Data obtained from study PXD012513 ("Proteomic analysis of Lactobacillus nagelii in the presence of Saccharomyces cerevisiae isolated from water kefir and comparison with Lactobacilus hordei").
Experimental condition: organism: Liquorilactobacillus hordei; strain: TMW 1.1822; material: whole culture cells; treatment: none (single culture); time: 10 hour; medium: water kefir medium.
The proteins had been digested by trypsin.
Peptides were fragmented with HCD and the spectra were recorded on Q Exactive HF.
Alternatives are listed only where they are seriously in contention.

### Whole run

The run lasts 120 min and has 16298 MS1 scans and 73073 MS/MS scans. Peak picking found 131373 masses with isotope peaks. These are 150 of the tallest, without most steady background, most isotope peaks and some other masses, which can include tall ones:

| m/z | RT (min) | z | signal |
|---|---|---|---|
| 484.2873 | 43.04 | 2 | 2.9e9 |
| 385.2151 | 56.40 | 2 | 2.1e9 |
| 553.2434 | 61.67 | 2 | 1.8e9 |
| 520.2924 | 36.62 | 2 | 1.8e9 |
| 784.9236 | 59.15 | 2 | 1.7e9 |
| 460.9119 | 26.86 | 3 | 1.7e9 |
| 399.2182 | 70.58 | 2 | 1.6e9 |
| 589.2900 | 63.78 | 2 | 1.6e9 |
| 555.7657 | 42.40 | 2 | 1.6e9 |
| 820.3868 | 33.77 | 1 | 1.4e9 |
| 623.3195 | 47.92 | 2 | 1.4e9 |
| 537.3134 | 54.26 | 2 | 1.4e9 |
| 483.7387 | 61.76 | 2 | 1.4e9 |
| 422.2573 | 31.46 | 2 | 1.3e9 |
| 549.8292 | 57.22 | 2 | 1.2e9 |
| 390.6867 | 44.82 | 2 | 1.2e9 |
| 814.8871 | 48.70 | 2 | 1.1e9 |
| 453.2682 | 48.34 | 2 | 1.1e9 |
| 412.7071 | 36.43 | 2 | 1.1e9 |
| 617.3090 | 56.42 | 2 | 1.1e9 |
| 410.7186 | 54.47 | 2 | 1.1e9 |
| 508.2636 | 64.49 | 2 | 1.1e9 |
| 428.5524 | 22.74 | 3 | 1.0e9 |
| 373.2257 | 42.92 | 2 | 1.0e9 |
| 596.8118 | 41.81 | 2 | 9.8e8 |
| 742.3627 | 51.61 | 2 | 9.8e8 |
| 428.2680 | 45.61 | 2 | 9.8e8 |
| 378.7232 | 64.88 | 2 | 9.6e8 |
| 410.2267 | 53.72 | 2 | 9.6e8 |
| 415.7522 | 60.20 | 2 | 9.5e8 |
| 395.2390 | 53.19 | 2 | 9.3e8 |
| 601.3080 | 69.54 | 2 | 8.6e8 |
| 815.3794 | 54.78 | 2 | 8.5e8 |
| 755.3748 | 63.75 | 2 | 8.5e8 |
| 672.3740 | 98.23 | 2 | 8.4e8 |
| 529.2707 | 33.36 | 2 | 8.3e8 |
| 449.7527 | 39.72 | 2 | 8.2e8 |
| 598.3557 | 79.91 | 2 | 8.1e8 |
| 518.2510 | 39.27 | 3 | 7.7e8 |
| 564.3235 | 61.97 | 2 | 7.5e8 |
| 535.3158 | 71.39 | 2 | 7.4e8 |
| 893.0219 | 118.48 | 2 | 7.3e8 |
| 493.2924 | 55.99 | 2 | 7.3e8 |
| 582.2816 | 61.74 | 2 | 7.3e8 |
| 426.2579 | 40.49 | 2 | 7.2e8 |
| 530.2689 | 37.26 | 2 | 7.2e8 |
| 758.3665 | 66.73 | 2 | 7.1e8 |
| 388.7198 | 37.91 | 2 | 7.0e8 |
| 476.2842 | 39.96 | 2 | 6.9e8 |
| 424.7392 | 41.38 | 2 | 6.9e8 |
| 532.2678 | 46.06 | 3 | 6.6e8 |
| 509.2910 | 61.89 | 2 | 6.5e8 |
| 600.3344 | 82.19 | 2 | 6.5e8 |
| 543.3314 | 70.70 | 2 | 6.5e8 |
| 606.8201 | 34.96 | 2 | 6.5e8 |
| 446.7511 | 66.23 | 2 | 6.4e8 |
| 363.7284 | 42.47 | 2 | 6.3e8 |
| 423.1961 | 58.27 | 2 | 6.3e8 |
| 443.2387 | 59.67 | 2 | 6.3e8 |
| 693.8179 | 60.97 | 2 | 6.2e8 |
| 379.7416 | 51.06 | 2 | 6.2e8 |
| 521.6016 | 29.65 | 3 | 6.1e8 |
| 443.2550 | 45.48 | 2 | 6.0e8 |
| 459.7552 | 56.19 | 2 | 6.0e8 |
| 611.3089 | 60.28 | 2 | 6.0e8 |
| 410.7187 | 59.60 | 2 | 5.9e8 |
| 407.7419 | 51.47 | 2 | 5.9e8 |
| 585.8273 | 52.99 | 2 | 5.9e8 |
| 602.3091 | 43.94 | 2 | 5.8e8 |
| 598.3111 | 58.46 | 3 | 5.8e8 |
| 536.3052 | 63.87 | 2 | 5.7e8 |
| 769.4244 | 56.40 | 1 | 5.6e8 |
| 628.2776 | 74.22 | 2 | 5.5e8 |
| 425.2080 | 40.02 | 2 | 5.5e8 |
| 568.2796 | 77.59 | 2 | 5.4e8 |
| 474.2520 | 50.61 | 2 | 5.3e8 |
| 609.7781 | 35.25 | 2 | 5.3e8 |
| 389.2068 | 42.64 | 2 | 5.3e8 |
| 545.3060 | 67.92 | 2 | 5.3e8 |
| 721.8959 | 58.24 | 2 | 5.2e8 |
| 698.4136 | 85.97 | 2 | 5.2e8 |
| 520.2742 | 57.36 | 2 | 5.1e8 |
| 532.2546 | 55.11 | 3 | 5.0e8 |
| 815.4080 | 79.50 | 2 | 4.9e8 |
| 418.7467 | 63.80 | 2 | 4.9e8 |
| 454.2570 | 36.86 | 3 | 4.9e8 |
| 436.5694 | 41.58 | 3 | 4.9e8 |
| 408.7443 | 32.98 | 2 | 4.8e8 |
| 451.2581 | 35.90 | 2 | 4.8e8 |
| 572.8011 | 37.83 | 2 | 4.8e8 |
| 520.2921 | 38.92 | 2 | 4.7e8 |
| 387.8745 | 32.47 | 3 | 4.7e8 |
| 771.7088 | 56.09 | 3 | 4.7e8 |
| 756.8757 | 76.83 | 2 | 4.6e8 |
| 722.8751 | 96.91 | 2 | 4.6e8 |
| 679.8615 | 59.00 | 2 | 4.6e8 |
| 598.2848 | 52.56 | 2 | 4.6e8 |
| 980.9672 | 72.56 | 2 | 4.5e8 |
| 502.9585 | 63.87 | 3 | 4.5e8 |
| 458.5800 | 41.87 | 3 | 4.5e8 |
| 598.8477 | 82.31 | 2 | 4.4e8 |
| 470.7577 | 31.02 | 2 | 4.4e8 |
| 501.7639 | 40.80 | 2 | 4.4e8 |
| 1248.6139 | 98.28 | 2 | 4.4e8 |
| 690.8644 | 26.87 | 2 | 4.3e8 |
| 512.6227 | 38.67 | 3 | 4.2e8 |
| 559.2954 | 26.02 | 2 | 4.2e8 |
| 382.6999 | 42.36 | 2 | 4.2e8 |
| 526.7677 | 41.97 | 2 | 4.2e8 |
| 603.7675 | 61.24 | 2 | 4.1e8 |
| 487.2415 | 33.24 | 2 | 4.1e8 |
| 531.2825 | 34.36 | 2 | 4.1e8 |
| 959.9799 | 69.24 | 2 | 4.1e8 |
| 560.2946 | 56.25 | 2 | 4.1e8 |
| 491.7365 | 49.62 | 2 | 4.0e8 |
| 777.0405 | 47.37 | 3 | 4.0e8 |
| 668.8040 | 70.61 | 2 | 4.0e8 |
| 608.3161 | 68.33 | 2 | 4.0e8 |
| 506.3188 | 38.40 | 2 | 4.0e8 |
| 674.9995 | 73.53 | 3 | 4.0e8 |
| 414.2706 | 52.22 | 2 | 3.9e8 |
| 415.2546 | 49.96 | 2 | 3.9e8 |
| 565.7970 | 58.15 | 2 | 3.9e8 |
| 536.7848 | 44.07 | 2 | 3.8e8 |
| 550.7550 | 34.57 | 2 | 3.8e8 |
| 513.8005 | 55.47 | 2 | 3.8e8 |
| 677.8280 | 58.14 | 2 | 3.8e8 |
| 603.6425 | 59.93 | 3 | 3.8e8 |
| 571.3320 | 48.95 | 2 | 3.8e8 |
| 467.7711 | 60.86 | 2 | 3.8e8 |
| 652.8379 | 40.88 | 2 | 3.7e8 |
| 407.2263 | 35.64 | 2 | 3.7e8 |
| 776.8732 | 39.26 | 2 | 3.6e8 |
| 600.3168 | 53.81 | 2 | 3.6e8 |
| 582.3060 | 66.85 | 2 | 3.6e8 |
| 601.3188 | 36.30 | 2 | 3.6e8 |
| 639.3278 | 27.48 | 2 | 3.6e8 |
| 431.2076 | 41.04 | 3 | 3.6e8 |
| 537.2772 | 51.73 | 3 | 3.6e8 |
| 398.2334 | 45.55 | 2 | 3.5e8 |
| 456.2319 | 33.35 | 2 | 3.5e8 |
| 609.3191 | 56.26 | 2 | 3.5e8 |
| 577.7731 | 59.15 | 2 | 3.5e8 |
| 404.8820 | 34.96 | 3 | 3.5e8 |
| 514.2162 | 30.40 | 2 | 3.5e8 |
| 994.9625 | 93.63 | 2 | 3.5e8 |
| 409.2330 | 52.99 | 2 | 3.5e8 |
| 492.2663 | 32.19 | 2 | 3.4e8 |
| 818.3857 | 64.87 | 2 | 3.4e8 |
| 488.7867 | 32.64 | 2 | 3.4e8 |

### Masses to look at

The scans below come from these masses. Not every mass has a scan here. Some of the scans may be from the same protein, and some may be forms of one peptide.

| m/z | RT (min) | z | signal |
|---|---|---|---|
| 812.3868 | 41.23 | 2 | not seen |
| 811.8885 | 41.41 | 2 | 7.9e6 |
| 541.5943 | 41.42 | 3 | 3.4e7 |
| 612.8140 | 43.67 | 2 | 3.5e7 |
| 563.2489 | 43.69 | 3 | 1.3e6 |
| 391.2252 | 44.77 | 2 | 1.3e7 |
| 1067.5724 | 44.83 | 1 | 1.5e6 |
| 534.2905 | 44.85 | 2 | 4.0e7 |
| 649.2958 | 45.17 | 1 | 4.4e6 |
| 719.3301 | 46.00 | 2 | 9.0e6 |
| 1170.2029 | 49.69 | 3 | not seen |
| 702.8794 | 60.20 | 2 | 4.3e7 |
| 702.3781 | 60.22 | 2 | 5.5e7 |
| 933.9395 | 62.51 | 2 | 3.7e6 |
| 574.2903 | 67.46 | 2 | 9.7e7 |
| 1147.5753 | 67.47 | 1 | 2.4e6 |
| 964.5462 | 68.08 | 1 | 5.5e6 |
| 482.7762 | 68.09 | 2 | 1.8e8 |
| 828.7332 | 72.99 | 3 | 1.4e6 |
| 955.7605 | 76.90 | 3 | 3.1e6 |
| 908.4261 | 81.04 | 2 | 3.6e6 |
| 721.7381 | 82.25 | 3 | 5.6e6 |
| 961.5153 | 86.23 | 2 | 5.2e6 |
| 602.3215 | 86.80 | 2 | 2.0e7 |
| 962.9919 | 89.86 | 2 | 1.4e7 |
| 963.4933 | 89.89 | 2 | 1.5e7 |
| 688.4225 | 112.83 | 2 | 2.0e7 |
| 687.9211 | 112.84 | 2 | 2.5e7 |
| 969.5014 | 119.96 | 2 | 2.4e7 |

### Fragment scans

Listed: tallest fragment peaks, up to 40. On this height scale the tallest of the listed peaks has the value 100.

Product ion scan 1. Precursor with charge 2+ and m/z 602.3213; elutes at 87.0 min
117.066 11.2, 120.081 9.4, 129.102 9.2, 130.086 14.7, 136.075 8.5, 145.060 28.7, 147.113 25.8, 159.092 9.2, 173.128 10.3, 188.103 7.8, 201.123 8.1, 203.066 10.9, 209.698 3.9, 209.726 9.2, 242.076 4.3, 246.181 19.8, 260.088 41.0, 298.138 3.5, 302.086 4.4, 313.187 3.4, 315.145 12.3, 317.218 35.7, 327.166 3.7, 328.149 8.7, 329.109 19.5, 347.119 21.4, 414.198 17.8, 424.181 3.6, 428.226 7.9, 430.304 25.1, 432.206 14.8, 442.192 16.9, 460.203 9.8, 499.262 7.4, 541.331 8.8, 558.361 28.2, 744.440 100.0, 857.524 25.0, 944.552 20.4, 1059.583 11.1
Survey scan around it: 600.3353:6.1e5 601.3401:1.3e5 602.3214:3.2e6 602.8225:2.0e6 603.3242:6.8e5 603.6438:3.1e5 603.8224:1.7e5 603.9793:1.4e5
Putative peptide: SGDSLWQIAVK, almost certain, 99%
Source protein: Peptidoglycan hydrolase (BSQ49_00575, A0A3Q8C8C3, Liquorilactobacillus hordei)
Peak annotations: y1 at 147.113, y2 at 246.181, y3 at 317.218, y4 at 430.304, y5 at 558.361, y6 at 744.440, y7 at 857.524, y8 at 944.552, y9 at 1059.583, b2 at 145.060, b3 at 260.088, b4 at 347.119, b5 at 460.203, y1-H2O at 129.102, y1-NH3 at 130.086, y5-NH3 at 541.331, b3-H2O at 242.076, b4-H2O at 329.109, b5-H2O at 442.192, a2 at 117.066, a5 at 432.206, internal SL-CO at 173.128, internal SL at 201.123, internal DS at 203.066, internal QIA at 313.187, internal WQ at 315.145, internal LWQ at 428.226, internal WQIA at 499.262, Imm-W at 159.092

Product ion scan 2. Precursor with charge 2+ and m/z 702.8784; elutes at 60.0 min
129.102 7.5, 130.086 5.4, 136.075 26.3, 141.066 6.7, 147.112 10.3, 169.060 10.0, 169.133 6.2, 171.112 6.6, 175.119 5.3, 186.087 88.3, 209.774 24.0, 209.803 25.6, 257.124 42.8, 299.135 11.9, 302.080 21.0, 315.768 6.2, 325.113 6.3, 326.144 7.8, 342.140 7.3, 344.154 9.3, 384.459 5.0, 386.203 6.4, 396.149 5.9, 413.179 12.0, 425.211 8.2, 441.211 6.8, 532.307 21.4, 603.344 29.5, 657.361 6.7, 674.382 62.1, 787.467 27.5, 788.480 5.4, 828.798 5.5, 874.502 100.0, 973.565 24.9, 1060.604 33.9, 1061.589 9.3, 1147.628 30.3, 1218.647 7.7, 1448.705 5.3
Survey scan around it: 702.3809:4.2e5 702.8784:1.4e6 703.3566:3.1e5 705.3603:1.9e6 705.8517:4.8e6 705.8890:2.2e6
Putative peptide: ANASSVSIAASNLAK selected as M+1, almost certain, 99%
Source protein: Peptidoglycan hydrolase (BSQ49_00575, A0A3Q8C8C3, Liquorilactobacillus hordei)
Peak annotations: y1 at 147.112, y5 at 532.307, y6 at 603.344, y7 at 674.382, y8 at 787.467, y9 at 874.502, y10 at 973.565, y11 at 1060.604, y12 at 1147.628, b2 at 186.087, b3 at 257.124, b4 at 344.154, y1-H2O at 129.102, y1-NH3 at 130.086, y7-NH3 at 657.361, b2-NH3 at 169.060, b4-H2O at 326.144, b5-H2O at 413.179, internal ASNL at 386.203

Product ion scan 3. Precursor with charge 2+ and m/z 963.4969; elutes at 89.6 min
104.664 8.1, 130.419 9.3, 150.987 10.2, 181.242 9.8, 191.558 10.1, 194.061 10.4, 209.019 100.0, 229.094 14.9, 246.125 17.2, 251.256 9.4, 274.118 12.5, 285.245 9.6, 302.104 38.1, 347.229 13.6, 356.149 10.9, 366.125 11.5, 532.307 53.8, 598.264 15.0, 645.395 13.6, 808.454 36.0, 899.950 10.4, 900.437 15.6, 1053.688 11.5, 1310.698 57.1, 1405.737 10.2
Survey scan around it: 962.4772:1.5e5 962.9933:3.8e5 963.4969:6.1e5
Putative peptide: SWNNLSSNTIYIGQSLK selected as M+1, highly likely, 90%
Source protein: Peptidoglycan hydrolase (BSQ49_00575, A0A3Q8C8C3, Liquorilactobacillus hordei)
Peak annotations: y3 at 347.229, y5 at 532.307, y6 at 645.395, y7 at 808.454, y12 at 1310.698, b2 at 274.118, b5-NH3 at 598.264, a2 at 246.125, internal NN at 229.094

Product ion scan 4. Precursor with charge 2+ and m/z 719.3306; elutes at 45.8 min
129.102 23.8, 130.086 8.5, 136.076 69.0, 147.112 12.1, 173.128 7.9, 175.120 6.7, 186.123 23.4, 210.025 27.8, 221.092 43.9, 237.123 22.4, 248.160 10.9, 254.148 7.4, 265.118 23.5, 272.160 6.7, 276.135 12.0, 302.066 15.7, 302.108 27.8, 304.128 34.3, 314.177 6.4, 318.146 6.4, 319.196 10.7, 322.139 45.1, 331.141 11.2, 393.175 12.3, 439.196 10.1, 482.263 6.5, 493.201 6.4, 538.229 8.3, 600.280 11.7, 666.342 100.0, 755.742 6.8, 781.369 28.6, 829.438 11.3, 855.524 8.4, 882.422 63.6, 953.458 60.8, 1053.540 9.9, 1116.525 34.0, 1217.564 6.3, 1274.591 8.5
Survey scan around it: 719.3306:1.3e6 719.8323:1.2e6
Putative peptide: YGTYATDPSYATK, almost certain, 99%
Source protein: Peptidoglycan hydrolase (BSQ49_00575, A0A3Q8C8C3, Liquorilactobacillus hordei)
Peak annotations: y1 at 147.112, y2 at 248.160, y3 at 319.196, y4 at 482.263, y6 at 666.342, y7 at 781.369, y8 at 882.422, y9 at 953.458, y10 at 1116.525, y11 at 1217.564, y12 at 1274.591, b2 at 221.092, b3 at 322.139, y1-H2O at 129.102, y1-NH3 at 130.086, y11-H2O 2+ at 600.280, b3-H2O at 304.128, b5-H2O at 538.229, internal TY-CO at 237.123, internal TY at 265.118, internal GTYA at 393.175, Imm-Y at 136.076

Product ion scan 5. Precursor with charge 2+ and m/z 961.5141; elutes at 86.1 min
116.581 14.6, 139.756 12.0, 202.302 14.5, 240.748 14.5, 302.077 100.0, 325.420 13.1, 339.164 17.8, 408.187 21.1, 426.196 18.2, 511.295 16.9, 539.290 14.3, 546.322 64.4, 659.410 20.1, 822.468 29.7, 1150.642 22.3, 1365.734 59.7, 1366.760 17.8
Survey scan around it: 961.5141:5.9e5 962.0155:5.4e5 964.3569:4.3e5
Putative peptide: ELNSLNTNTIYIGQTLK, highly likely, 90%
Source protein: Peptidoglycan hydrolase (BSQ49_00575, A0A3Q8C8C3, Liquorilactobacillus hordei)
Peak annotations: y5 at 546.322, y6 at 659.410, y7 at 822.468, y10 at 1150.642, y12 at 1365.734, b3-H2O at 339.164, b4-H2O at 426.196

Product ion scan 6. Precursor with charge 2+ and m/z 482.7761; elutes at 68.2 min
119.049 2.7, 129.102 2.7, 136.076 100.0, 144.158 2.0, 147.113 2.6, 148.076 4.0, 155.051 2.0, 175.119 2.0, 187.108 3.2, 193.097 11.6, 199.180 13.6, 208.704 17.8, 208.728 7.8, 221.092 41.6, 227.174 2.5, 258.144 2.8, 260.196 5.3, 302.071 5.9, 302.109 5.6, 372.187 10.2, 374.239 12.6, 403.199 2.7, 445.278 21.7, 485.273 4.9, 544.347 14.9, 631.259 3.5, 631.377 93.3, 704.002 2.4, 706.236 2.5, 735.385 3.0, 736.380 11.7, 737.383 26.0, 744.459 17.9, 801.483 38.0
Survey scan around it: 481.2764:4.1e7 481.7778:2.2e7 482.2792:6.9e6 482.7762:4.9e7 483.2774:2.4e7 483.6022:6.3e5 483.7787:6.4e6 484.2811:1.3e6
Putative peptide: YGISVANLK, almost certain, 99%
Source protein: Peptidoglycan hydrolase (BSQ49_00575, A0A3Q8C8C3, Liquorilactobacillus hordei)
Peak annotations: y1 at 147.113, y2 at 260.196, y3 at 374.239, y4 at 445.278, y5 at 544.347, y6 at 631.377, y7 at 744.459, y8 at 801.483, b2 at 221.092, y1-H2O at 129.102, b4-H2O at 403.199, a2 at 193.097, internal SV at 187.108, internal GIS at 258.144, internal SVAN at 372.187, Imm-Y at 136.076

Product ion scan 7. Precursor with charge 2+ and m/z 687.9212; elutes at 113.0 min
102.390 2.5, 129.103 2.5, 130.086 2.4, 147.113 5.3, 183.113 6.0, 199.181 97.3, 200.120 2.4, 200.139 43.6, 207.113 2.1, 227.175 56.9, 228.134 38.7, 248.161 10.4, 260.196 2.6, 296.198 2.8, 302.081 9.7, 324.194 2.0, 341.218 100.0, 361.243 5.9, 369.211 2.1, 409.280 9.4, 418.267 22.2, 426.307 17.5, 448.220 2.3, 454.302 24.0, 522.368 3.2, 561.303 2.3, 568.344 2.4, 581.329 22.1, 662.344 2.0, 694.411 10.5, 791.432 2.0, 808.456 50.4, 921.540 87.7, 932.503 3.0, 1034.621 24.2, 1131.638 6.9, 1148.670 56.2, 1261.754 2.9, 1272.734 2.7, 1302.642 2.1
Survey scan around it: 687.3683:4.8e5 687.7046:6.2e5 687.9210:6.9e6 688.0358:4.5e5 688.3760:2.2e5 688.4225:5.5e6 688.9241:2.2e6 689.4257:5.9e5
Putative peptide: LLNIINLYGLTK, almost certain, 99%
Source protein: Peptidoglycan hydrolase (BSQ49_00575, A0A3Q8C8C3, Liquorilactobacillus hordei)
Peak annotations: y1 at 147.113, y2 at 248.161, y3 at 361.243, y4 at 418.267, y5 at 581.329, y6 at 694.411, y7 at 808.456, y8 at 921.540, y9 at 1034.621, y10 at 1148.670, y11 at 1261.754, b2 at 227.175, b3 at 341.218, b4 at 454.302, y1-H2O at 129.103, y1-NH3 at 130.086, y7-NH3 at 791.432, y10-NH3 at 1131.638, b3-NH3 at 324.194, a2 at 199.181, a4 at 426.307, internal LN-CO at 200.139, internal LN at 228.134, internal NLYG at 448.220

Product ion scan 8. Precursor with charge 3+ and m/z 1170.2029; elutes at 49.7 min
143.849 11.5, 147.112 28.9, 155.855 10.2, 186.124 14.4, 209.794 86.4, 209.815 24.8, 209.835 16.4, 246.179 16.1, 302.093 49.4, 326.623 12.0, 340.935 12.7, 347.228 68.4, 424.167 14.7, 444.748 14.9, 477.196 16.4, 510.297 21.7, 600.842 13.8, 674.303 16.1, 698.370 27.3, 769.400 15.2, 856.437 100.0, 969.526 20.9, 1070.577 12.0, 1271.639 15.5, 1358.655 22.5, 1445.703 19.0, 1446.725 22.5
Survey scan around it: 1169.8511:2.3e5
Putative peptide: VSNSASQSSNSSSSSSTSSSSQSSSNTLSASTYTVK selected as M+2, more likely than not, 80% / VSNSASQSSN[+0.9840]SSSSSSTSSSSQSSSNTLSASTYTVK selected as M+1, less likely, 5% / another sequence or form, less likely, 15%
A deamidated peptide is hard to tell from a heavier isotope of the unmodified one.
Source protein: Peptidoglycan hydrolase (BSQ49_00575, A0A3Q8C8C3, Liquorilactobacillus hordei)
Peak annotations, assuming the first: y1 at 147.112, y2 at 246.179, y3 at 347.228, y4 at 510.297, y6 at 698.370, y7 at 769.400, y8 at 856.437, y9 at 969.526, y10 at 1070.577, y12 at 1271.639, y13 at 1358.655, y14 at 1445.703, b7 at 674.303

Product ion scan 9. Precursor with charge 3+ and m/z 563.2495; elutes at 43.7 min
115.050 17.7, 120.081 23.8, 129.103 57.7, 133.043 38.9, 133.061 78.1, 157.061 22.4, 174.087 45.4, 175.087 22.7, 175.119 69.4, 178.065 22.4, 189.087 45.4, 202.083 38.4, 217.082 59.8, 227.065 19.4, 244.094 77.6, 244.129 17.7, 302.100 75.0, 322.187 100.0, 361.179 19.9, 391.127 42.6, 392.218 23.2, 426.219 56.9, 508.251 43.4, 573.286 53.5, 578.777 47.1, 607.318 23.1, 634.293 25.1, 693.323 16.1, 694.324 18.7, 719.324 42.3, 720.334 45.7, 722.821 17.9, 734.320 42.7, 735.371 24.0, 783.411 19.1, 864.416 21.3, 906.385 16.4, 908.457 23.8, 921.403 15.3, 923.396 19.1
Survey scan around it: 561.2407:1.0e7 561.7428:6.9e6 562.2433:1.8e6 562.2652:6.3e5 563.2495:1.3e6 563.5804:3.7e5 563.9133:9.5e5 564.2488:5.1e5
Putative peptide: no confident match

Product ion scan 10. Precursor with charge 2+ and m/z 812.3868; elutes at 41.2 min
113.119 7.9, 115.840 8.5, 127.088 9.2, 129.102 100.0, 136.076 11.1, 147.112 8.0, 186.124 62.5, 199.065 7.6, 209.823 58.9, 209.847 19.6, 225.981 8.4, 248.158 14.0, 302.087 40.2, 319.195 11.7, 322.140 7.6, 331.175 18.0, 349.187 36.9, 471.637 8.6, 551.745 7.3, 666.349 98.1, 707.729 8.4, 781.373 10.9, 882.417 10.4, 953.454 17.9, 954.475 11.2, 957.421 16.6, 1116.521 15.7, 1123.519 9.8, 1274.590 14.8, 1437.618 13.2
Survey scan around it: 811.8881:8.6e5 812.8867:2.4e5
Putative peptide: GKYGTYATDPSYATK selected as M+1, almost certain, 99%
Source protein: Peptidoglycan hydrolase (BSQ49_00575, A0A3Q8C8C3, Liquorilactobacillus hordei)
Peak annotations: y1 at 147.112, y2 at 248.158, y3 at 319.195, y6 at 666.349, y7 at 781.373, y8 at 882.417, y9 at 953.454, y10 at 1116.521, y12 at 1274.590, b2 at 186.124, b3 at 349.187, b9 at 957.421, y1-H2O at 129.102, b3-H2O at 331.175, b11-H2O at 1123.519, internal YGT at 322.140, Imm-Y at 136.076

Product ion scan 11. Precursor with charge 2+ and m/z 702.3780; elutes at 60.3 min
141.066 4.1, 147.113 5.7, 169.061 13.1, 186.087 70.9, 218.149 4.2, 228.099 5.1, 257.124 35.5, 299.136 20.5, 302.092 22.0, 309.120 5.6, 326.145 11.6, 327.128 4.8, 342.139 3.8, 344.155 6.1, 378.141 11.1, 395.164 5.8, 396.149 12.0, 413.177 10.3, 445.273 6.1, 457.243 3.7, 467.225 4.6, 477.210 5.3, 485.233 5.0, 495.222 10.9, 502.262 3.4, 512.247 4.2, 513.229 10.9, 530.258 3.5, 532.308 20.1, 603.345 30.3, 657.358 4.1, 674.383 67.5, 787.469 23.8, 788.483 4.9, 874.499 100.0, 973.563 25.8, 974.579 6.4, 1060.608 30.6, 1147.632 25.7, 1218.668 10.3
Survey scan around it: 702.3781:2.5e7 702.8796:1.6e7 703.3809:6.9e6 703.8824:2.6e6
Putative peptide: ANASSVSIAASNLAK, almost certain, 99%
Source protein: Peptidoglycan hydrolase (BSQ49_00575, A0A3Q8C8C3, Liquorilactobacillus hordei)
Peak annotations: y1 at 147.113, y2 at 218.149, y4 at 445.273, y5 at 532.308, y6 at 603.345, y7 at 674.383, y8 at 787.469, y9 at 874.499, y10 at 973.563, y11 at 1060.608, y12 at 1147.632, y13 at 1218.668, b2 at 186.087, b3 at 257.124, b4 at 344.155, b6 at 530.258, y7-NH3 at 657.358, b2-NH3 at 169.061, b4-H2O at 326.145, b4-NH3 at 327.128, b5-H2O at 413.177, b6-H2O at 512.247, b6-NH3 at 513.229, a6 at 502.262

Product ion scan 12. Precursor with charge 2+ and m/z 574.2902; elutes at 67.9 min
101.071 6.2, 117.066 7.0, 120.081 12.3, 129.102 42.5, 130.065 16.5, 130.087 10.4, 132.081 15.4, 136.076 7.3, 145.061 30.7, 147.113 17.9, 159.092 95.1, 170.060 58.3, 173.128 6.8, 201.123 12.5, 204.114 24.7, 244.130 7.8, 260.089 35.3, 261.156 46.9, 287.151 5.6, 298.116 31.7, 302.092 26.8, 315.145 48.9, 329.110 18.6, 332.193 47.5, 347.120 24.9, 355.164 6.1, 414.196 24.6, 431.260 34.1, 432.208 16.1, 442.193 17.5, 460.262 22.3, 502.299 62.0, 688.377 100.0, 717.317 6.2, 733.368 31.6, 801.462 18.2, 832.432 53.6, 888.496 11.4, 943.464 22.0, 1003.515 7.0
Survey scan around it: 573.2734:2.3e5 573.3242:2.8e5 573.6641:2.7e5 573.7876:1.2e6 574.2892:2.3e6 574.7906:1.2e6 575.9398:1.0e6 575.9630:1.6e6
Putative peptide: SGDSLWAVANK, almost certain, 99%
Source protein: Peptidoglycan hydrolase (BSQ49_00575, A0A3Q8C8C3, Liquorilactobacillus hordei)
Peak annotations: y1 at 147.113, y2 at 261.156, y3 at 332.193, y4 at 431.260, y5 at 502.299, y6 at 688.377, y7 at 801.462, y8 at 888.496, y9 at 1003.515, b2 at 145.061, b3 at 260.089, b4 at 347.120, b7 at 717.317, y1-H2O at 129.102, y1-NH3 at 130.087, y2-NH3 at 244.130, b4-H2O at 329.110, b5-H2O at 442.193, a2 at 117.066, internal SL-CO at 173.128, internal SL at 201.123, Imm-W at 159.092

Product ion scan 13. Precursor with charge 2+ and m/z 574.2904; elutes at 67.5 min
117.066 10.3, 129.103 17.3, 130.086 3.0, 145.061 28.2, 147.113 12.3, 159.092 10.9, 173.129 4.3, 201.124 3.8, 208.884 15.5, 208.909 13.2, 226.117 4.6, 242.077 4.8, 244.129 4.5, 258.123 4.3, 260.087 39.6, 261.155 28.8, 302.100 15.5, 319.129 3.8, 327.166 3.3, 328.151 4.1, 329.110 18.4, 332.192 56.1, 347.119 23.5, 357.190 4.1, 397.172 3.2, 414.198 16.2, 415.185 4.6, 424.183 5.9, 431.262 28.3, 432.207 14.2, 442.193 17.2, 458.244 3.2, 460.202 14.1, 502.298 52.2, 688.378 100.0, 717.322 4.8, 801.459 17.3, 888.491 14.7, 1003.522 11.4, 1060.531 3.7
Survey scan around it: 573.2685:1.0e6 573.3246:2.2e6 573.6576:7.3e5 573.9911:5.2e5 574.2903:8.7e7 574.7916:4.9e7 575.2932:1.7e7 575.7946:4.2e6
The same precursor as scan 12 and at about the same time. Recurring here: that scan's y2, y3, y4, y5, y6, y7, y8 and y9.
Putative peptide: SGDSLWAVANK, almost certain, 99%
Source protein: Peptidoglycan hydrolase (BSQ49_00575, A0A3Q8C8C3, Liquorilactobacillus hordei)
Peak annotations: y1 at 147.113, y2 at 261.155, y3 at 332.192, y4 at 431.262, y5 at 502.298, y6 at 688.378, y7 at 801.459, y8 at 888.491, y9 at 1003.522, y10 at 1060.531, b2 at 145.061, b3 at 260.087, b4 at 347.119, b5 at 460.202, b7 at 717.322, y1-H2O at 129.103, y1-NH3 at 130.086, y2-NH3 at 244.129, b3-H2O at 242.077, b4-H2O at 329.110, b5-H2O at 442.193, a2 at 117.066, a5 at 432.207, internal SL-CO at 173.129, internal SL at 201.124, internal WA at 258.123, internal WAV at 357.190, Imm-W at 159.092

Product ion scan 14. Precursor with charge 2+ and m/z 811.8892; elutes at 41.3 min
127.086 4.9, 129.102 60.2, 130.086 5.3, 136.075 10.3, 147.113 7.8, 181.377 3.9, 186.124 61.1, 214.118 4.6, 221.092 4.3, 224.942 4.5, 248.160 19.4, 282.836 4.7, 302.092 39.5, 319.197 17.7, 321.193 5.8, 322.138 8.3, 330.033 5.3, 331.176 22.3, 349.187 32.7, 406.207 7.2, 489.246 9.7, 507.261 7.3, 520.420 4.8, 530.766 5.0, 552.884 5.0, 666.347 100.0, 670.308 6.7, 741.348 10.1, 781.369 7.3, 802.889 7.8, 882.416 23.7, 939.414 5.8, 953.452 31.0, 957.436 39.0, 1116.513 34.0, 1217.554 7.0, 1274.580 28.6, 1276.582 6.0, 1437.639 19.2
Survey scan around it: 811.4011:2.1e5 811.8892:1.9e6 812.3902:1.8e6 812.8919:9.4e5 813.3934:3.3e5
Against scan 4, this peptide measures about 185.12 Da heavier. Shared peaks include scan 4's y3, y6, y7, y8, y9, y10, y11 and y12. Shifted by that mass: scan 4's b2 to 406.207 (b4 here), b3 to 507.261 (b5 here).
Putative peptide: GKYGTYATDPSYATK, almost certain, 99%
Source protein: Peptidoglycan hydrolase (BSQ49_00575, A0A3Q8C8C3, Liquorilactobacillus hordei)
Peak annotations: y1 at 147.113, y2 at 248.160, y3 at 319.197, y6 at 666.347, y7 at 781.369, y8 at 882.416, y9 at 953.452, y10 at 1116.513, y11 at 1217.554, y12 at 1274.580, y13 at 1437.639, b2 at 186.124, b3 at 349.187, b4 at 406.207, b5 at 507.261, b6 at 670.308, b7 at 741.348, b9 at 957.436, y1-H2O at 129.102, y1-NH3 at 130.086, b3-H2O at 331.176, b5-H2O at 489.246, b9-H2O at 939.414, a3 at 321.193, p-H2O 2+ at 802.889, internal YG at 221.092, internal YGT at 322.138, Imm-Y at 136.075

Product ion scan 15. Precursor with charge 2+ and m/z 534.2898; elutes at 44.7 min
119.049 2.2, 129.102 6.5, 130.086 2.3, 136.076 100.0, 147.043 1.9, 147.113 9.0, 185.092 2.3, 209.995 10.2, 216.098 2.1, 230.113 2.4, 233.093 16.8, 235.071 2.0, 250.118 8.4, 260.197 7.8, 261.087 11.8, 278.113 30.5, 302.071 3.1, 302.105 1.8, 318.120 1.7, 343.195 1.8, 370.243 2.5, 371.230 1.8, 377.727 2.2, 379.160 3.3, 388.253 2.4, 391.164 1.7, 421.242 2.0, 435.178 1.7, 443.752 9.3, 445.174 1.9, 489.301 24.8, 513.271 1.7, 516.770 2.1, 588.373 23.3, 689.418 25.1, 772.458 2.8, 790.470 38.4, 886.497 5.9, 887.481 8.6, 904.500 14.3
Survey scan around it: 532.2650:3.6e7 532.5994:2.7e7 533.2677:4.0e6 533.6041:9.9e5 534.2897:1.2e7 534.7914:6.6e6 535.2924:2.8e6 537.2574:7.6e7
Putative peptide: YNTTVTQLK, almost certain, 99%
Source protein: Peptidoglycan hydrolase (BSQ49_00575, A0A3Q8C8C3, Liquorilactobacillus hordei)
Peak annotations: y1 at 147.113, y2 at 260.197, y3 at 388.253, y4 at 489.301, y5 at 588.373, y6 at 689.418, y7 at 790.470, y8 at 904.500, b2 at 278.113, b3 at 379.160, y1-H2O at 129.102, y1-NH3 at 130.086, y3-H2O at 370.243, y3-NH3 at 371.230, y7-H2O at 772.458, y8-H2O at 886.497, y8-NH3 at 887.481, y8-H2O 2+ at 443.752, b2-NH3 at 261.087, a2 at 250.118, internal NT at 216.098, internal TQ at 230.113, internal TQL at 343.195, Imm-Y at 136.076

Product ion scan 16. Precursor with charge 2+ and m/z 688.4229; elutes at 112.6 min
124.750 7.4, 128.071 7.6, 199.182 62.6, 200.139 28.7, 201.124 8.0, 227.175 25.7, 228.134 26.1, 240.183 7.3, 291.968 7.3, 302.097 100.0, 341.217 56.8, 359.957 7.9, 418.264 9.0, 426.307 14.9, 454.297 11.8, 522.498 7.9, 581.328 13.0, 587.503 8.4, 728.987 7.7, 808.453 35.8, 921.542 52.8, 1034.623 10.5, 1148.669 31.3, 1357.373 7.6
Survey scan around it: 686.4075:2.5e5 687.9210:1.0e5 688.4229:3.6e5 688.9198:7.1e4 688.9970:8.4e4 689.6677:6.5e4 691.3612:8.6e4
Putative peptide: LLNIINLYGLTK selected as M+1, almost certain, 99%
Source protein: Peptidoglycan hydrolase (BSQ49_00575, A0A3Q8C8C3, Liquorilactobacillus hordei)
Peak annotations: y4 at 418.264, y5 at 581.328, y7 at 808.453, y8 at 921.542, y9 at 1034.623, y10 at 1148.669, b2 at 227.175, b3 at 341.217, b4 at 454.297, a2 at 199.182, a4 at 426.307, internal LN-CO at 200.139, internal LN at 228.134

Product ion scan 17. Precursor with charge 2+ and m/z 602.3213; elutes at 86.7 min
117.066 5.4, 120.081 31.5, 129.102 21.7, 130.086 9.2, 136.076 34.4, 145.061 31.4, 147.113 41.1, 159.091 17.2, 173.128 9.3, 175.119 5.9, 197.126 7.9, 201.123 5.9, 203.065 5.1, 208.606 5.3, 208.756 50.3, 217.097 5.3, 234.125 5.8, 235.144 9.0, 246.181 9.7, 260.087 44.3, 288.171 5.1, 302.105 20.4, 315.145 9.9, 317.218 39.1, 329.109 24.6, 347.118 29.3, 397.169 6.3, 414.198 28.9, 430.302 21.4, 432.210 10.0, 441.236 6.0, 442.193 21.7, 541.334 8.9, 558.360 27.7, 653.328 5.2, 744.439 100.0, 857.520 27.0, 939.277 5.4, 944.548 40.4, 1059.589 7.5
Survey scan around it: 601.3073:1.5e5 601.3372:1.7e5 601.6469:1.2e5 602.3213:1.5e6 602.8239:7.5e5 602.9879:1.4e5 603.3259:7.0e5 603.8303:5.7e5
Same precursor as scan 1 and at about the same time. The peaks in common include that scan's y2, y3, y4, y5, y6, y7, y8 and y9.
Putative peptide: SGDSLWQIAVK, almost certain, 99%
Source protein: Peptidoglycan hydrolase (BSQ49_00575, A0A3Q8C8C3, Liquorilactobacillus hordei)
Peak annotations: y1 at 147.113, y2 at 246.181, y3 at 317.218, y4 at 430.302, y5 at 558.360, y6 at 744.439, y7 at 857.520, y8 at 944.548, y9 at 1059.589, b2 at 145.061, b3 at 260.087, b4 at 347.118, y1-H2O at 129.102, y1-NH3 at 130.086, y5-NH3 at 541.334, b4-H2O at 329.109, b5-H2O at 442.193, a2 at 117.066, internal SL-CO at 173.128, internal SL at 201.123, internal DS at 203.065, internal WQ at 315.145, Imm-W at 159.091

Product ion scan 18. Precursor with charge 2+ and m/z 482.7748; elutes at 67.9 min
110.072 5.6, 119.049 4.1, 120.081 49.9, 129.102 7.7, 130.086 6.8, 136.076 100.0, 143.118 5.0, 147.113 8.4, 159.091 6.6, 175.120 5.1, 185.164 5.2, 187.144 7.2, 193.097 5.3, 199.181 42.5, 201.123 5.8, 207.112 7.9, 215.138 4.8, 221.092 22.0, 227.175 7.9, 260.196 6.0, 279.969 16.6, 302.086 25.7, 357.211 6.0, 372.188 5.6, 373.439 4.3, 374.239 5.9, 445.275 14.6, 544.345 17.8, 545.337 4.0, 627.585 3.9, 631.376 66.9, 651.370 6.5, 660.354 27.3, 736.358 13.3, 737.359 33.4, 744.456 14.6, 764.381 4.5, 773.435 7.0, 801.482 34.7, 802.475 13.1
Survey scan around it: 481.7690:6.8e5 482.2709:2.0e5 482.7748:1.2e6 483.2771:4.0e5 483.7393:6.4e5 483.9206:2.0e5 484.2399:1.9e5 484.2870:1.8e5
The same precursor as scan 6 and at about the same time. Shared peaks include that scan's y1, y2, y3, y4, y5, y6, y7 and y8.
Putative peptide: YGISVANLK, almost certain, 99%
Source protein: Peptidoglycan hydrolase (BSQ49_00575, A0A3Q8C8C3, Liquorilactobacillus hordei)
Peak annotations: y1 at 147.113, y2 at 260.196, y3 at 374.239, y4 at 445.275, y5 at 544.345, y6 at 631.376, y7 at 744.456, y8 at 801.482, b2 at 221.092, y1-H2O at 129.102, y1-NH3 at 130.086, y3-NH3 at 357.211, a2 at 193.097, internal IS at 201.123, internal SVAN at 372.188, Imm-Y at 136.076

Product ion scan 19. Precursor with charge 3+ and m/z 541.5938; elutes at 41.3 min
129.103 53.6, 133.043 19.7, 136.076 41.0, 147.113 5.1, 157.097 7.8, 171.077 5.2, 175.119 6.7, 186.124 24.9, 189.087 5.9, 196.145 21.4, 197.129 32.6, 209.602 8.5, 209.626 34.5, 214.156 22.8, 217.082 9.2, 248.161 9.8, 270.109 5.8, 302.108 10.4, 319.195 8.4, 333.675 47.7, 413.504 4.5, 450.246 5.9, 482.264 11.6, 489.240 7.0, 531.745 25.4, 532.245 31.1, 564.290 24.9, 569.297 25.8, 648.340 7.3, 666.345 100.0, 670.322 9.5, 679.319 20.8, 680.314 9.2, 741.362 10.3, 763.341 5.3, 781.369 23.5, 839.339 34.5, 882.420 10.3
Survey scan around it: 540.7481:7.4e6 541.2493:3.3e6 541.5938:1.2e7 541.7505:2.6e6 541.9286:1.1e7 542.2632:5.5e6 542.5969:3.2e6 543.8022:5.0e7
The same neutral mass as scan 14, at another charge and at about the same time. Recurring here: scan 14's b6, b7, y1, y2, y3, y6, y7 and y8.
Putative peptide: GKYGTYATDPSYATK, almost certain, 99%
Source protein: Peptidoglycan hydrolase (BSQ49_00575, A0A3Q8C8C3, Liquorilactobacillus hordei)
Peak annotations: y1 at 147.113, y2 at 248.161, y3 at 319.195, y4 at 482.264, y5 at 569.297, y6 at 666.345, y6 2+ at 333.675, y7 at 781.369, y8 at 882.420, b2 at 186.124, b6 at 670.322, b7 at 741.362, y1-H2O at 129.103, y6-H2O at 648.340, b5-H2O at 489.240, b13-H2O 2+ at 679.319, internal TD-CO at 189.087, internal TD at 217.082, Imm-Y at 136.076

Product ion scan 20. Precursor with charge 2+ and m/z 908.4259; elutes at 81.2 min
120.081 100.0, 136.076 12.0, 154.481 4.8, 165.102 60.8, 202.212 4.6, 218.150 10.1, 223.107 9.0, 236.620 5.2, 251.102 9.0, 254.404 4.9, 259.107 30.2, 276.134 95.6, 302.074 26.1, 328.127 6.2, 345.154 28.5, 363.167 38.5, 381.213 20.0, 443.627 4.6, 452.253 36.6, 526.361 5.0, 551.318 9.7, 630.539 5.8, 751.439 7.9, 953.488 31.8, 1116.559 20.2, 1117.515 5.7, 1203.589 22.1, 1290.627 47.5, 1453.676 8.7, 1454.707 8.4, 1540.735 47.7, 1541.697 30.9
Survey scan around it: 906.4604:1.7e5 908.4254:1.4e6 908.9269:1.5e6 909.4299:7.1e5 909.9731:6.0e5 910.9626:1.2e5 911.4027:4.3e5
Putative peptide: FQSYSSYSDSLVAYAK, almost certain, 99%
Source protein: Peptidoglycan hydrolase (BSQ49_00575, A0A3Q8C8C3, Liquorilactobacillus hordei)
Peak annotations: y2 at 218.150, y3 at 381.213, y4 at 452.253, y5 at 551.318, y7 at 751.439, y9 at 953.488, y10 at 1116.559, y11 at 1203.589, y12 at 1290.627, y13 at 1453.676, y14 at 1540.735, b2 at 276.134, b3 at 363.167, b2-NH3 at 259.107, b3-H2O at 345.154, internal SY-CO at 223.107, internal SY at 251.102, Imm-F at 120.081, Imm-Y at 136.076

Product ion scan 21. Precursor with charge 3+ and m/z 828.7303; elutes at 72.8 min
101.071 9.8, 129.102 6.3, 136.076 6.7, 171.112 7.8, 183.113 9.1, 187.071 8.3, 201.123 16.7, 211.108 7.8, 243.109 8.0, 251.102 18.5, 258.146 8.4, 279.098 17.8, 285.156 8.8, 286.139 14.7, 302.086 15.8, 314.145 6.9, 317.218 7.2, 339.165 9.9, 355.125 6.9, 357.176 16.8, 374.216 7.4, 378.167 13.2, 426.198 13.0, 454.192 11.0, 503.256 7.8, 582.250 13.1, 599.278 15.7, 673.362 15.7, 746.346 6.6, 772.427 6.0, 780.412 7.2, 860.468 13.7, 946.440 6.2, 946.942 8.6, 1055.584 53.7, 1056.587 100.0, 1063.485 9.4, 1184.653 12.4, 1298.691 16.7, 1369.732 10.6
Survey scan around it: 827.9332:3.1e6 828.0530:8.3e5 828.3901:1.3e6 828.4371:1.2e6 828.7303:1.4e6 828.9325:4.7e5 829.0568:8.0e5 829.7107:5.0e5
Putative peptide: no reliable match

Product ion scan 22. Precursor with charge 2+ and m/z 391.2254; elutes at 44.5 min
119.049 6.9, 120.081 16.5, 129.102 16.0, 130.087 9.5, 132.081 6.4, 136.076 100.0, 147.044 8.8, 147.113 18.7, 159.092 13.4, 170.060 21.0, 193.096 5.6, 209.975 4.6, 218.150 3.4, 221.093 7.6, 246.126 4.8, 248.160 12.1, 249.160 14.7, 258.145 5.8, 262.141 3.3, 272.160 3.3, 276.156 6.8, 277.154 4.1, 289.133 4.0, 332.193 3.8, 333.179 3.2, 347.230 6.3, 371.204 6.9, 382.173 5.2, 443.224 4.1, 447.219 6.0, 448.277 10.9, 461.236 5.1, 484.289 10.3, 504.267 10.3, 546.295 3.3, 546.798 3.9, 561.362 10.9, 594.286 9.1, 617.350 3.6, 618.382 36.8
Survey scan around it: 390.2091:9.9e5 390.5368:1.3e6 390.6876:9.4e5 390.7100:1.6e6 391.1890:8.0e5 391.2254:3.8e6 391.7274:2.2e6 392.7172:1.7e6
Putative peptide: YGLTVTK, almost certain, 99%
Source protein: Peptidoglycan hydrolase (BSQ49_00575, A0A3Q8C8C3, Liquorilactobacillus hordei)
Peak annotations: y1 at 147.113, y2 at 248.160, y3 at 347.230, y4 at 448.277, y5 at 561.362, y6 at 618.382, b2 at 221.093, y1-H2O at 129.102, y1-NH3 at 130.087, a2 at 193.096, internal GLT at 272.160, Imm-Y at 136.076

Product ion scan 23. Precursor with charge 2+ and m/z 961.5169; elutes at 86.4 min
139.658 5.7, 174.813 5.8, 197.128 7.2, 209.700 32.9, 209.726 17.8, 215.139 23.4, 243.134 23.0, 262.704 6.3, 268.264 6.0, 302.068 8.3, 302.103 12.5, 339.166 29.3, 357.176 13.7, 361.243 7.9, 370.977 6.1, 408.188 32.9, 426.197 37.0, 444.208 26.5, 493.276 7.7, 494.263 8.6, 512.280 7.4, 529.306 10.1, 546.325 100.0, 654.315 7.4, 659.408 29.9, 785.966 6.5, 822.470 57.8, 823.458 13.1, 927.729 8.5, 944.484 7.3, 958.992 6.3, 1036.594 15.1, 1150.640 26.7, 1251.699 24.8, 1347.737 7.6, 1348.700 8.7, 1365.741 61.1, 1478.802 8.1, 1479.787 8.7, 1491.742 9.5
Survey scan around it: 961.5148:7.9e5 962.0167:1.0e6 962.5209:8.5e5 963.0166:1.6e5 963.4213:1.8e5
The same precursor as scan 5 and at about the same time. The peaks in common include that scan's y5, y6, y7, y10 and y12.
Putative peptide: ELNSLNTNTIYIGQTLK, almost certain, 99%
Source protein: Peptidoglycan hydrolase (BSQ49_00575, A0A3Q8C8C3, Liquorilactobacillus hordei)
Peak annotations: y3 at 361.243, y5 at 546.325, y6 at 659.408, y7 at 822.470, y9 at 1036.594, y10 at 1150.640, y11 at 1251.699, y12 at 1365.741, y13 at 1478.802, b2 at 243.134, b3 at 357.176, b4 at 444.208, y5-NH3 at 529.306, y12-H2O at 1347.737, y12-NH3 at 1348.700, b3-H2O at 339.166, b4-H2O at 426.197, b6-NH3 at 654.315, a2 at 215.139

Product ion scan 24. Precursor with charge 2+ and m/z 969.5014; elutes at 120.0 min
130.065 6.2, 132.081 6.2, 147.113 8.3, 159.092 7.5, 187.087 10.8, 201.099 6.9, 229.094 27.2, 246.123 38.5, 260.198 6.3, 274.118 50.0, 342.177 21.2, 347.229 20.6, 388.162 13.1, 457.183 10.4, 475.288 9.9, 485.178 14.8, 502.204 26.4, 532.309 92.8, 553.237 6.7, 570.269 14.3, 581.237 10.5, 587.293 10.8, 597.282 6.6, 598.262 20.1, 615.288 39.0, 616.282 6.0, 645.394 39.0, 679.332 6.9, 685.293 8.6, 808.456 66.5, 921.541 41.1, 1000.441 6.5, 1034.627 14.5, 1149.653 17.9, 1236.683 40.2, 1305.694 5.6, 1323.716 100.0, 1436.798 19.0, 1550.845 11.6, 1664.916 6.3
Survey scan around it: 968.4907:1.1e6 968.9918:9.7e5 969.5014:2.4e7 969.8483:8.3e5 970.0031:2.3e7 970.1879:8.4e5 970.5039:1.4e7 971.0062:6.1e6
Putative peptide: SWNNLSSDIIYIGQSLK, almost certain, 99%
Source protein: Peptidoglycan hydrolase (BSQ49_00575, A0A3Q8C8C3, Liquorilactobacillus hordei)
Peak annotations: y1 at 147.113, y2 at 260.198, y3 at 347.229, y4 at 475.288, y5 at 532.309, y6 at 645.394, y7 at 808.456, y8 at 921.541, y9 at 1034.627, y10 at 1149.653, y11 at 1236.683, y12 at 1323.716, y13 at 1436.798, y14 at 1550.845, b2 at 274.118, b3 at 388.162, b4 at 502.204, b5 at 615.288, y12-H2O at 1305.694, b4-NH3 at 485.178, b5-H2O at 597.282, b5-NH3 at 598.262, b6-NH3 at 685.293, b9-NH3 at 1000.441, a2 at 246.123, a5 at 587.293, internal NN-CO at 201.099, internal NN at 229.094, internal NNL at 342.177, Imm-W at 159.092

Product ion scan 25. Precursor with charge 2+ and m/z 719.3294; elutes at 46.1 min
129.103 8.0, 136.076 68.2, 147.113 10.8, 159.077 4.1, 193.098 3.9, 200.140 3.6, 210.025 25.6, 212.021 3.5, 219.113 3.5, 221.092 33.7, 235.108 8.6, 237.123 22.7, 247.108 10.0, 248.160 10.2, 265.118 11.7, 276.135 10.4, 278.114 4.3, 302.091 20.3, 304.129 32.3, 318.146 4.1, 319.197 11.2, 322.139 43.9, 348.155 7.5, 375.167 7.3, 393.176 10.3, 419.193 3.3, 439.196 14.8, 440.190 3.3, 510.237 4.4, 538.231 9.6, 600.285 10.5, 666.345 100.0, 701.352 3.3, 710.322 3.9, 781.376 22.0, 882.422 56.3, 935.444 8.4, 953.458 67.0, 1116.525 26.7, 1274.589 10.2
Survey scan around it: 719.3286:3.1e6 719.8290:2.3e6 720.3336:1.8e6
The same precursor as scan 4 and at about the same time. The peaks in common include that scan's y2, y3, y6, y7, y8, y9, y10 and y12.
Putative peptide: YGTYATDPSYATK, almost certain, 99%
Source protein: Peptidoglycan hydrolase (BSQ49_00575, A0A3Q8C8C3, Liquorilactobacillus hordei)
Peak annotations: y1 at 147.113, y2 at 248.160, y3 at 319.197, y6 at 666.345, y7 at 781.376, y8 at 882.422, y9 at 953.458, y10 at 1116.525, y12 at 1274.589, b2 at 221.092, b3 at 322.139, y1-H2O at 129.103, y9-H2O at 935.444, y11-H2O 2+ at 600.285, b3-H2O at 304.129, b5-H2O at 538.231, a2 at 193.098, p-H2O 2+ at 710.322, internal GT at 159.077, internal YA at 235.108, internal TY-CO at 237.123, internal TY-H2O at 247.108, internal TY at 265.118, internal PSY at 348.155, internal GTYA at 393.176, internal PSYA at 419.193, Imm-Y at 136.076

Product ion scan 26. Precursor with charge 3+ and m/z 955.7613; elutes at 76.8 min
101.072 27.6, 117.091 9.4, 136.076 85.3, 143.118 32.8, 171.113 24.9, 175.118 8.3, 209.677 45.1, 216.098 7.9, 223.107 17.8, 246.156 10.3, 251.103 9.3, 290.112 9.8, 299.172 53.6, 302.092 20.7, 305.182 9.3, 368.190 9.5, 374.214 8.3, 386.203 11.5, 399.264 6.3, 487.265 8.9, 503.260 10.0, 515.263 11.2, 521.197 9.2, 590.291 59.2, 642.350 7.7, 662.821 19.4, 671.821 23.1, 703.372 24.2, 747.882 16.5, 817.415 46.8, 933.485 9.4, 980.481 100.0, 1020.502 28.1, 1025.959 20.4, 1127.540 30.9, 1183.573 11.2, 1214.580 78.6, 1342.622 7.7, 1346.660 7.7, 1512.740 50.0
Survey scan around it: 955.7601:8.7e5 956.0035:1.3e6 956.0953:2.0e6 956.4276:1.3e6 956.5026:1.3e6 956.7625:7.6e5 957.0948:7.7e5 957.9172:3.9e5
Putative peptide: YSGSGSYITMNTQEYYSGAYHTVSAK, highly likely, 90%
Source protein: Peptidoglycan hydrolase (BSQ49_00575, A0A3Q8C8C3, Liquorilactobacillus hordei)
Peak annotations: y3 at 305.182, y6 at 642.350, y9 at 933.485, y10 at 1020.502, y11 at 1183.573, y12 at 1346.660, y18 2+ at 1025.959, b2 at 251.103, y25-H2O 2+ at 1342.622, b3-H2O at 290.112, b6-H2O at 521.197, a2 at 223.107, internal SGA at 216.098, Imm-Q at 101.072, Imm-Y at 136.076

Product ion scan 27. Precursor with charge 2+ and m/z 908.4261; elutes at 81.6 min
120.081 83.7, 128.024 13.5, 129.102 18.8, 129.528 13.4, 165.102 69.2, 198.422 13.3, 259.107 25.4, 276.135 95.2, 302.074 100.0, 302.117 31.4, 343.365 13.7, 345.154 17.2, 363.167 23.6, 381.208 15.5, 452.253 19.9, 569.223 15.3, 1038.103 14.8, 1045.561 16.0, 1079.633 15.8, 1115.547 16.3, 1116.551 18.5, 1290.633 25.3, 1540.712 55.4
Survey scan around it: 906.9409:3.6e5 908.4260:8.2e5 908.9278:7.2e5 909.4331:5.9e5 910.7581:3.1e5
The same precursor as scan 20 and at about the same time. Shared peaks include scan 20's b2, b3, y3, y4, y10, y12 and y14.
Putative peptide: FQSYSSYSDSLVAYAK, highly likely, 90%
Source protein: Peptidoglycan hydrolase (BSQ49_00575, A0A3Q8C8C3, Liquorilactobacillus hordei)
Peak annotations: y3 at 381.208, y4 at 452.253, y10 at 1116.551, y12 at 1290.633, y14 at 1540.712, b2 at 276.135, b3 at 363.167, y1-H2O at 129.102, b2-NH3 at 259.107, b3-H2O at 345.154, Imm-F at 120.081

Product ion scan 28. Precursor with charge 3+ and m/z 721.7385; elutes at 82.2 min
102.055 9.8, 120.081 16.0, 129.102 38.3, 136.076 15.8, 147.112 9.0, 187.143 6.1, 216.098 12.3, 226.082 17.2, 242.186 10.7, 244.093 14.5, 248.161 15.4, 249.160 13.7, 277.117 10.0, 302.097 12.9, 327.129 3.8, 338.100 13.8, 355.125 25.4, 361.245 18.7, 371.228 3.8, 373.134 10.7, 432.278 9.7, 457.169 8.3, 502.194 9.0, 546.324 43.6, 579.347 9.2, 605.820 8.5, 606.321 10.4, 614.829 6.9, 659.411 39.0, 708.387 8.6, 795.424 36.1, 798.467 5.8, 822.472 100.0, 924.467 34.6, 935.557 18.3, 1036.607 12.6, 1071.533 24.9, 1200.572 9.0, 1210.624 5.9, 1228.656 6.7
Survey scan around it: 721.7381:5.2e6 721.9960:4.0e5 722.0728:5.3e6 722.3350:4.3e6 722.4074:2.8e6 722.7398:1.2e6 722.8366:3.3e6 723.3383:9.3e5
Compared with scan 23, the neutral mass is about 241.17 Da heavier. The peaks in common include that scan's y3, y5, y6, y7 and y9.
Putative peptide: LKELNSLNTNTIYIGQTLK, almost certain, 99%
Source protein: Peptidoglycan hydrolase (BSQ49_00575, A0A3Q8C8C3, Liquorilactobacillus hordei)
Peak annotations: y1 at 147.112, y3 at 361.245, y5 at 546.324, y6 at 659.411, y7 at 822.472, y8 at 935.557, y9 at 1036.607, b2 at 242.186, b3 at 371.228, b7 at 798.467, b11 at 1228.656, b11 2+ at 614.829, y1-H2O at 129.102, b11-H2O 2+ at 605.820, b11-NH3 2+ at 606.321, internal NT at 216.098, Imm-E at 102.055, Imm-Y at 136.076
Probably mixed in: ENEFESEFALTK, 2+, precursor 722.34. Ions: b2 at 244.093, y2 at 248.161, b3 at 373.134, y5 at 579.347, y7 at 795.424, y8 at 924.467, y9 at 1071.533, y10 at 1200.572

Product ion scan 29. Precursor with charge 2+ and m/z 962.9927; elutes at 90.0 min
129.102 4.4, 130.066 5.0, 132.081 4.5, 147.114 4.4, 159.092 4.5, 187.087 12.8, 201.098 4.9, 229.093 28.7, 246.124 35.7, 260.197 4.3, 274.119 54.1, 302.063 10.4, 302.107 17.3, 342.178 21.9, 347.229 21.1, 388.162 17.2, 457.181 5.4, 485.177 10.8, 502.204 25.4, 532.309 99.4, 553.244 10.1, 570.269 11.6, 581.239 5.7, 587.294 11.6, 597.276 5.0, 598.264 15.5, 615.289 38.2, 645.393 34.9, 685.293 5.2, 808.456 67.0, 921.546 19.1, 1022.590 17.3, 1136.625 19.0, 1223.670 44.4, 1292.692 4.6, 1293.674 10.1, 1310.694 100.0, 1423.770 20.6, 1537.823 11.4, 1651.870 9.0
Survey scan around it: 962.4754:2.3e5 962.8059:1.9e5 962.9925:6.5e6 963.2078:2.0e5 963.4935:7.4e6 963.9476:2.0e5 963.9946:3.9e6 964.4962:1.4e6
Putative peptide: SWNNLSSNTIYIGQSLK, almost certain, 99%
Source protein: Peptidoglycan hydrolase (BSQ49_00575, A0A3Q8C8C3, Liquorilactobacillus hordei)
Peak annotations: y1 at 147.114, y2 at 260.197, y3 at 347.229, y5 at 532.309, y6 at 645.393, y7 at 808.456, y8 at 921.546, y9 at 1022.590, y10 at 1136.625, y11 at 1223.670, y12 at 1310.694, y13 at 1423.770, y14 at 1537.823, y15 at 1651.870, b2 at 274.119, b3 at 388.162, b4 at 502.204, b5 at 615.289, y1-H2O at 129.102, y12-H2O at 1292.692, y12-NH3 at 1293.674, b4-NH3 at 485.177, b5-H2O at 597.276, b5-NH3 at 598.264, b6-NH3 at 685.293, a2 at 246.124, a5 at 587.294, internal NN-CO at 201.098, internal NN at 229.093, internal NNL at 342.178, Imm-W at 159.092

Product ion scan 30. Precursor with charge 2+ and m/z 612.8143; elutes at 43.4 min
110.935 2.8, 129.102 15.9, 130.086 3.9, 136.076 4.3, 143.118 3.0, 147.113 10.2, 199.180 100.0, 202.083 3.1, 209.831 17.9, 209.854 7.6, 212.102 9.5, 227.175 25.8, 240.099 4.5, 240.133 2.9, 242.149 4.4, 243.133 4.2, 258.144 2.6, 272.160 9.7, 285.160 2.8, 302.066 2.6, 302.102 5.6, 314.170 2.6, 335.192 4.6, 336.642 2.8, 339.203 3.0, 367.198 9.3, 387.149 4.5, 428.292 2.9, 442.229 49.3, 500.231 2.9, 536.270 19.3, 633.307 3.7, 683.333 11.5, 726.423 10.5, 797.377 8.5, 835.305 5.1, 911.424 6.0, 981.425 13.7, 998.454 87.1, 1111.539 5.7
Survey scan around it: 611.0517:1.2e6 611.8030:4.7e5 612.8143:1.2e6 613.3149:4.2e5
Putative peptide: LISNNFSNSTK, almost certain, 99%
Source protein: Peptidoglycan hydrolase (BSQ49_00575, A0A3Q8C8C3, Liquorilactobacillus hordei)
Peak annotations: y1 at 147.113, y3 at 335.192, y5 at 536.270, y6 at 683.333, y7 at 797.377, y8 at 911.424, y9 at 998.454, y10 at 1111.539, b2 at 227.175, y1-H2O at 129.102, y1-NH3 at 130.086, y9-NH3 at 981.425, a2 at 199.180, internal SN at 202.083

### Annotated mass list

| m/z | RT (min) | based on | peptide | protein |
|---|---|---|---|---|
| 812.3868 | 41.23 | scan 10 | GKYGTYATDPSYATK selected as M+1 | Peptidoglycan hydrolase (A0A3Q8C8C3) |
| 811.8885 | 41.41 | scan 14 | GKYGTYATDPSYATK | Peptidoglycan hydrolase (A0A3Q8C8C3) |
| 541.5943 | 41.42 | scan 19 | GKYGTYATDPSYATK | Peptidoglycan hydrolase (A0A3Q8C8C3) |
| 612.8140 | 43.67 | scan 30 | LISNNFSNSTK | Peptidoglycan hydrolase (A0A3Q8C8C3) |
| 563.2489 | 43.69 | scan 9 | unassigned | - |
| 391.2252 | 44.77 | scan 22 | YGLTVTK | Peptidoglycan hydrolase (A0A3Q8C8C3) |
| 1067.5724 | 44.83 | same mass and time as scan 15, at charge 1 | YNTTVTQLK | Peptidoglycan hydrolase (A0A3Q8C8C3) |
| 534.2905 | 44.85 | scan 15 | YNTTVTQLK | Peptidoglycan hydrolase (A0A3Q8C8C3) |
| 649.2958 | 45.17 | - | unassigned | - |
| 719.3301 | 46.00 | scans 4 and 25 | YGTYATDPSYATK | Peptidoglycan hydrolase (A0A3Q8C8C3) |
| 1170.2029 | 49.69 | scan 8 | VSNSASQSSNSSSSSSTSSSSQSSSNTLSASTYTVK selected as M+2 (uncertain) | Peptidoglycan hydrolase (A0A3Q8C8C3) |
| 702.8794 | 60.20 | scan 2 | ANASSVSIAASNLAK selected as M+1 | Peptidoglycan hydrolase (A0A3Q8C8C3) |
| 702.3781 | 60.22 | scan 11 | ANASSVSIAASNLAK | Peptidoglycan hydrolase (A0A3Q8C8C3) |
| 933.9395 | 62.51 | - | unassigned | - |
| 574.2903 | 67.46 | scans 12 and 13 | SGDSLWAVANK | Peptidoglycan hydrolase (A0A3Q8C8C3) |
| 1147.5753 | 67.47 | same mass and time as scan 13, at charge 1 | SGDSLWAVANK | Peptidoglycan hydrolase (A0A3Q8C8C3) |
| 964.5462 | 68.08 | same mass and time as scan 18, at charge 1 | YGISVANLK | Peptidoglycan hydrolase (A0A3Q8C8C3) |
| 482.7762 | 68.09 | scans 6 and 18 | YGISVANLK | Peptidoglycan hydrolase (A0A3Q8C8C3) |
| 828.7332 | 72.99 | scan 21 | unassigned | - |
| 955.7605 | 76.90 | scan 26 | YSGSGSYITMNTQEYYSGAYHTVSAK | Peptidoglycan hydrolase (A0A3Q8C8C3) |
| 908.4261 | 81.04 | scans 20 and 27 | FQSYSSYSDSLVAYAK | Peptidoglycan hydrolase (A0A3Q8C8C3) |
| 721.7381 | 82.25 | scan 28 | LKELNSLNTNTIYIGQTLK | Peptidoglycan hydrolase (A0A3Q8C8C3) |
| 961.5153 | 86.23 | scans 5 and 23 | ELNSLNTNTIYIGQTLK | Peptidoglycan hydrolase (A0A3Q8C8C3) |
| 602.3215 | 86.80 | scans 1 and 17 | SGDSLWQIAVK | Peptidoglycan hydrolase (A0A3Q8C8C3) |
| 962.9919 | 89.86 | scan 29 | SWNNLSSNTIYIGQSLK | Peptidoglycan hydrolase (A0A3Q8C8C3) |
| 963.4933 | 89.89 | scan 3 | SWNNLSSNTIYIGQSLK selected as M+1 | Peptidoglycan hydrolase (A0A3Q8C8C3) |
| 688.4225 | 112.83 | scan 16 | LLNIINLYGLTK selected as M+1 | Peptidoglycan hydrolase (A0A3Q8C8C3) |
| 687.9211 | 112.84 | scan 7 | LLNIINLYGLTK | Peptidoglycan hydrolase (A0A3Q8C8C3) |
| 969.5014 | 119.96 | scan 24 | SWNNLSSDIIYIGQSLK | Peptidoglycan hydrolase (A0A3Q8C8C3) |

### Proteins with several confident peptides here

- Scans 1, 2, 3, 4, 5, 6, 7, 8, 10, 11, 12, 13, 14, 15, 16, 17, 18, 19, 20, 22, 23, 24, 25, 26, 27, 28, 29 and 30: 17 peptides of Peptidoglycan hydrolase (BSQ49_00575, A0A3Q8C8C3, Liquorilactobacillus hordei). These scans cover residues 212-306, 351-387, 449-465, 543-578, 670-695 and 726-745 of its 765 residues.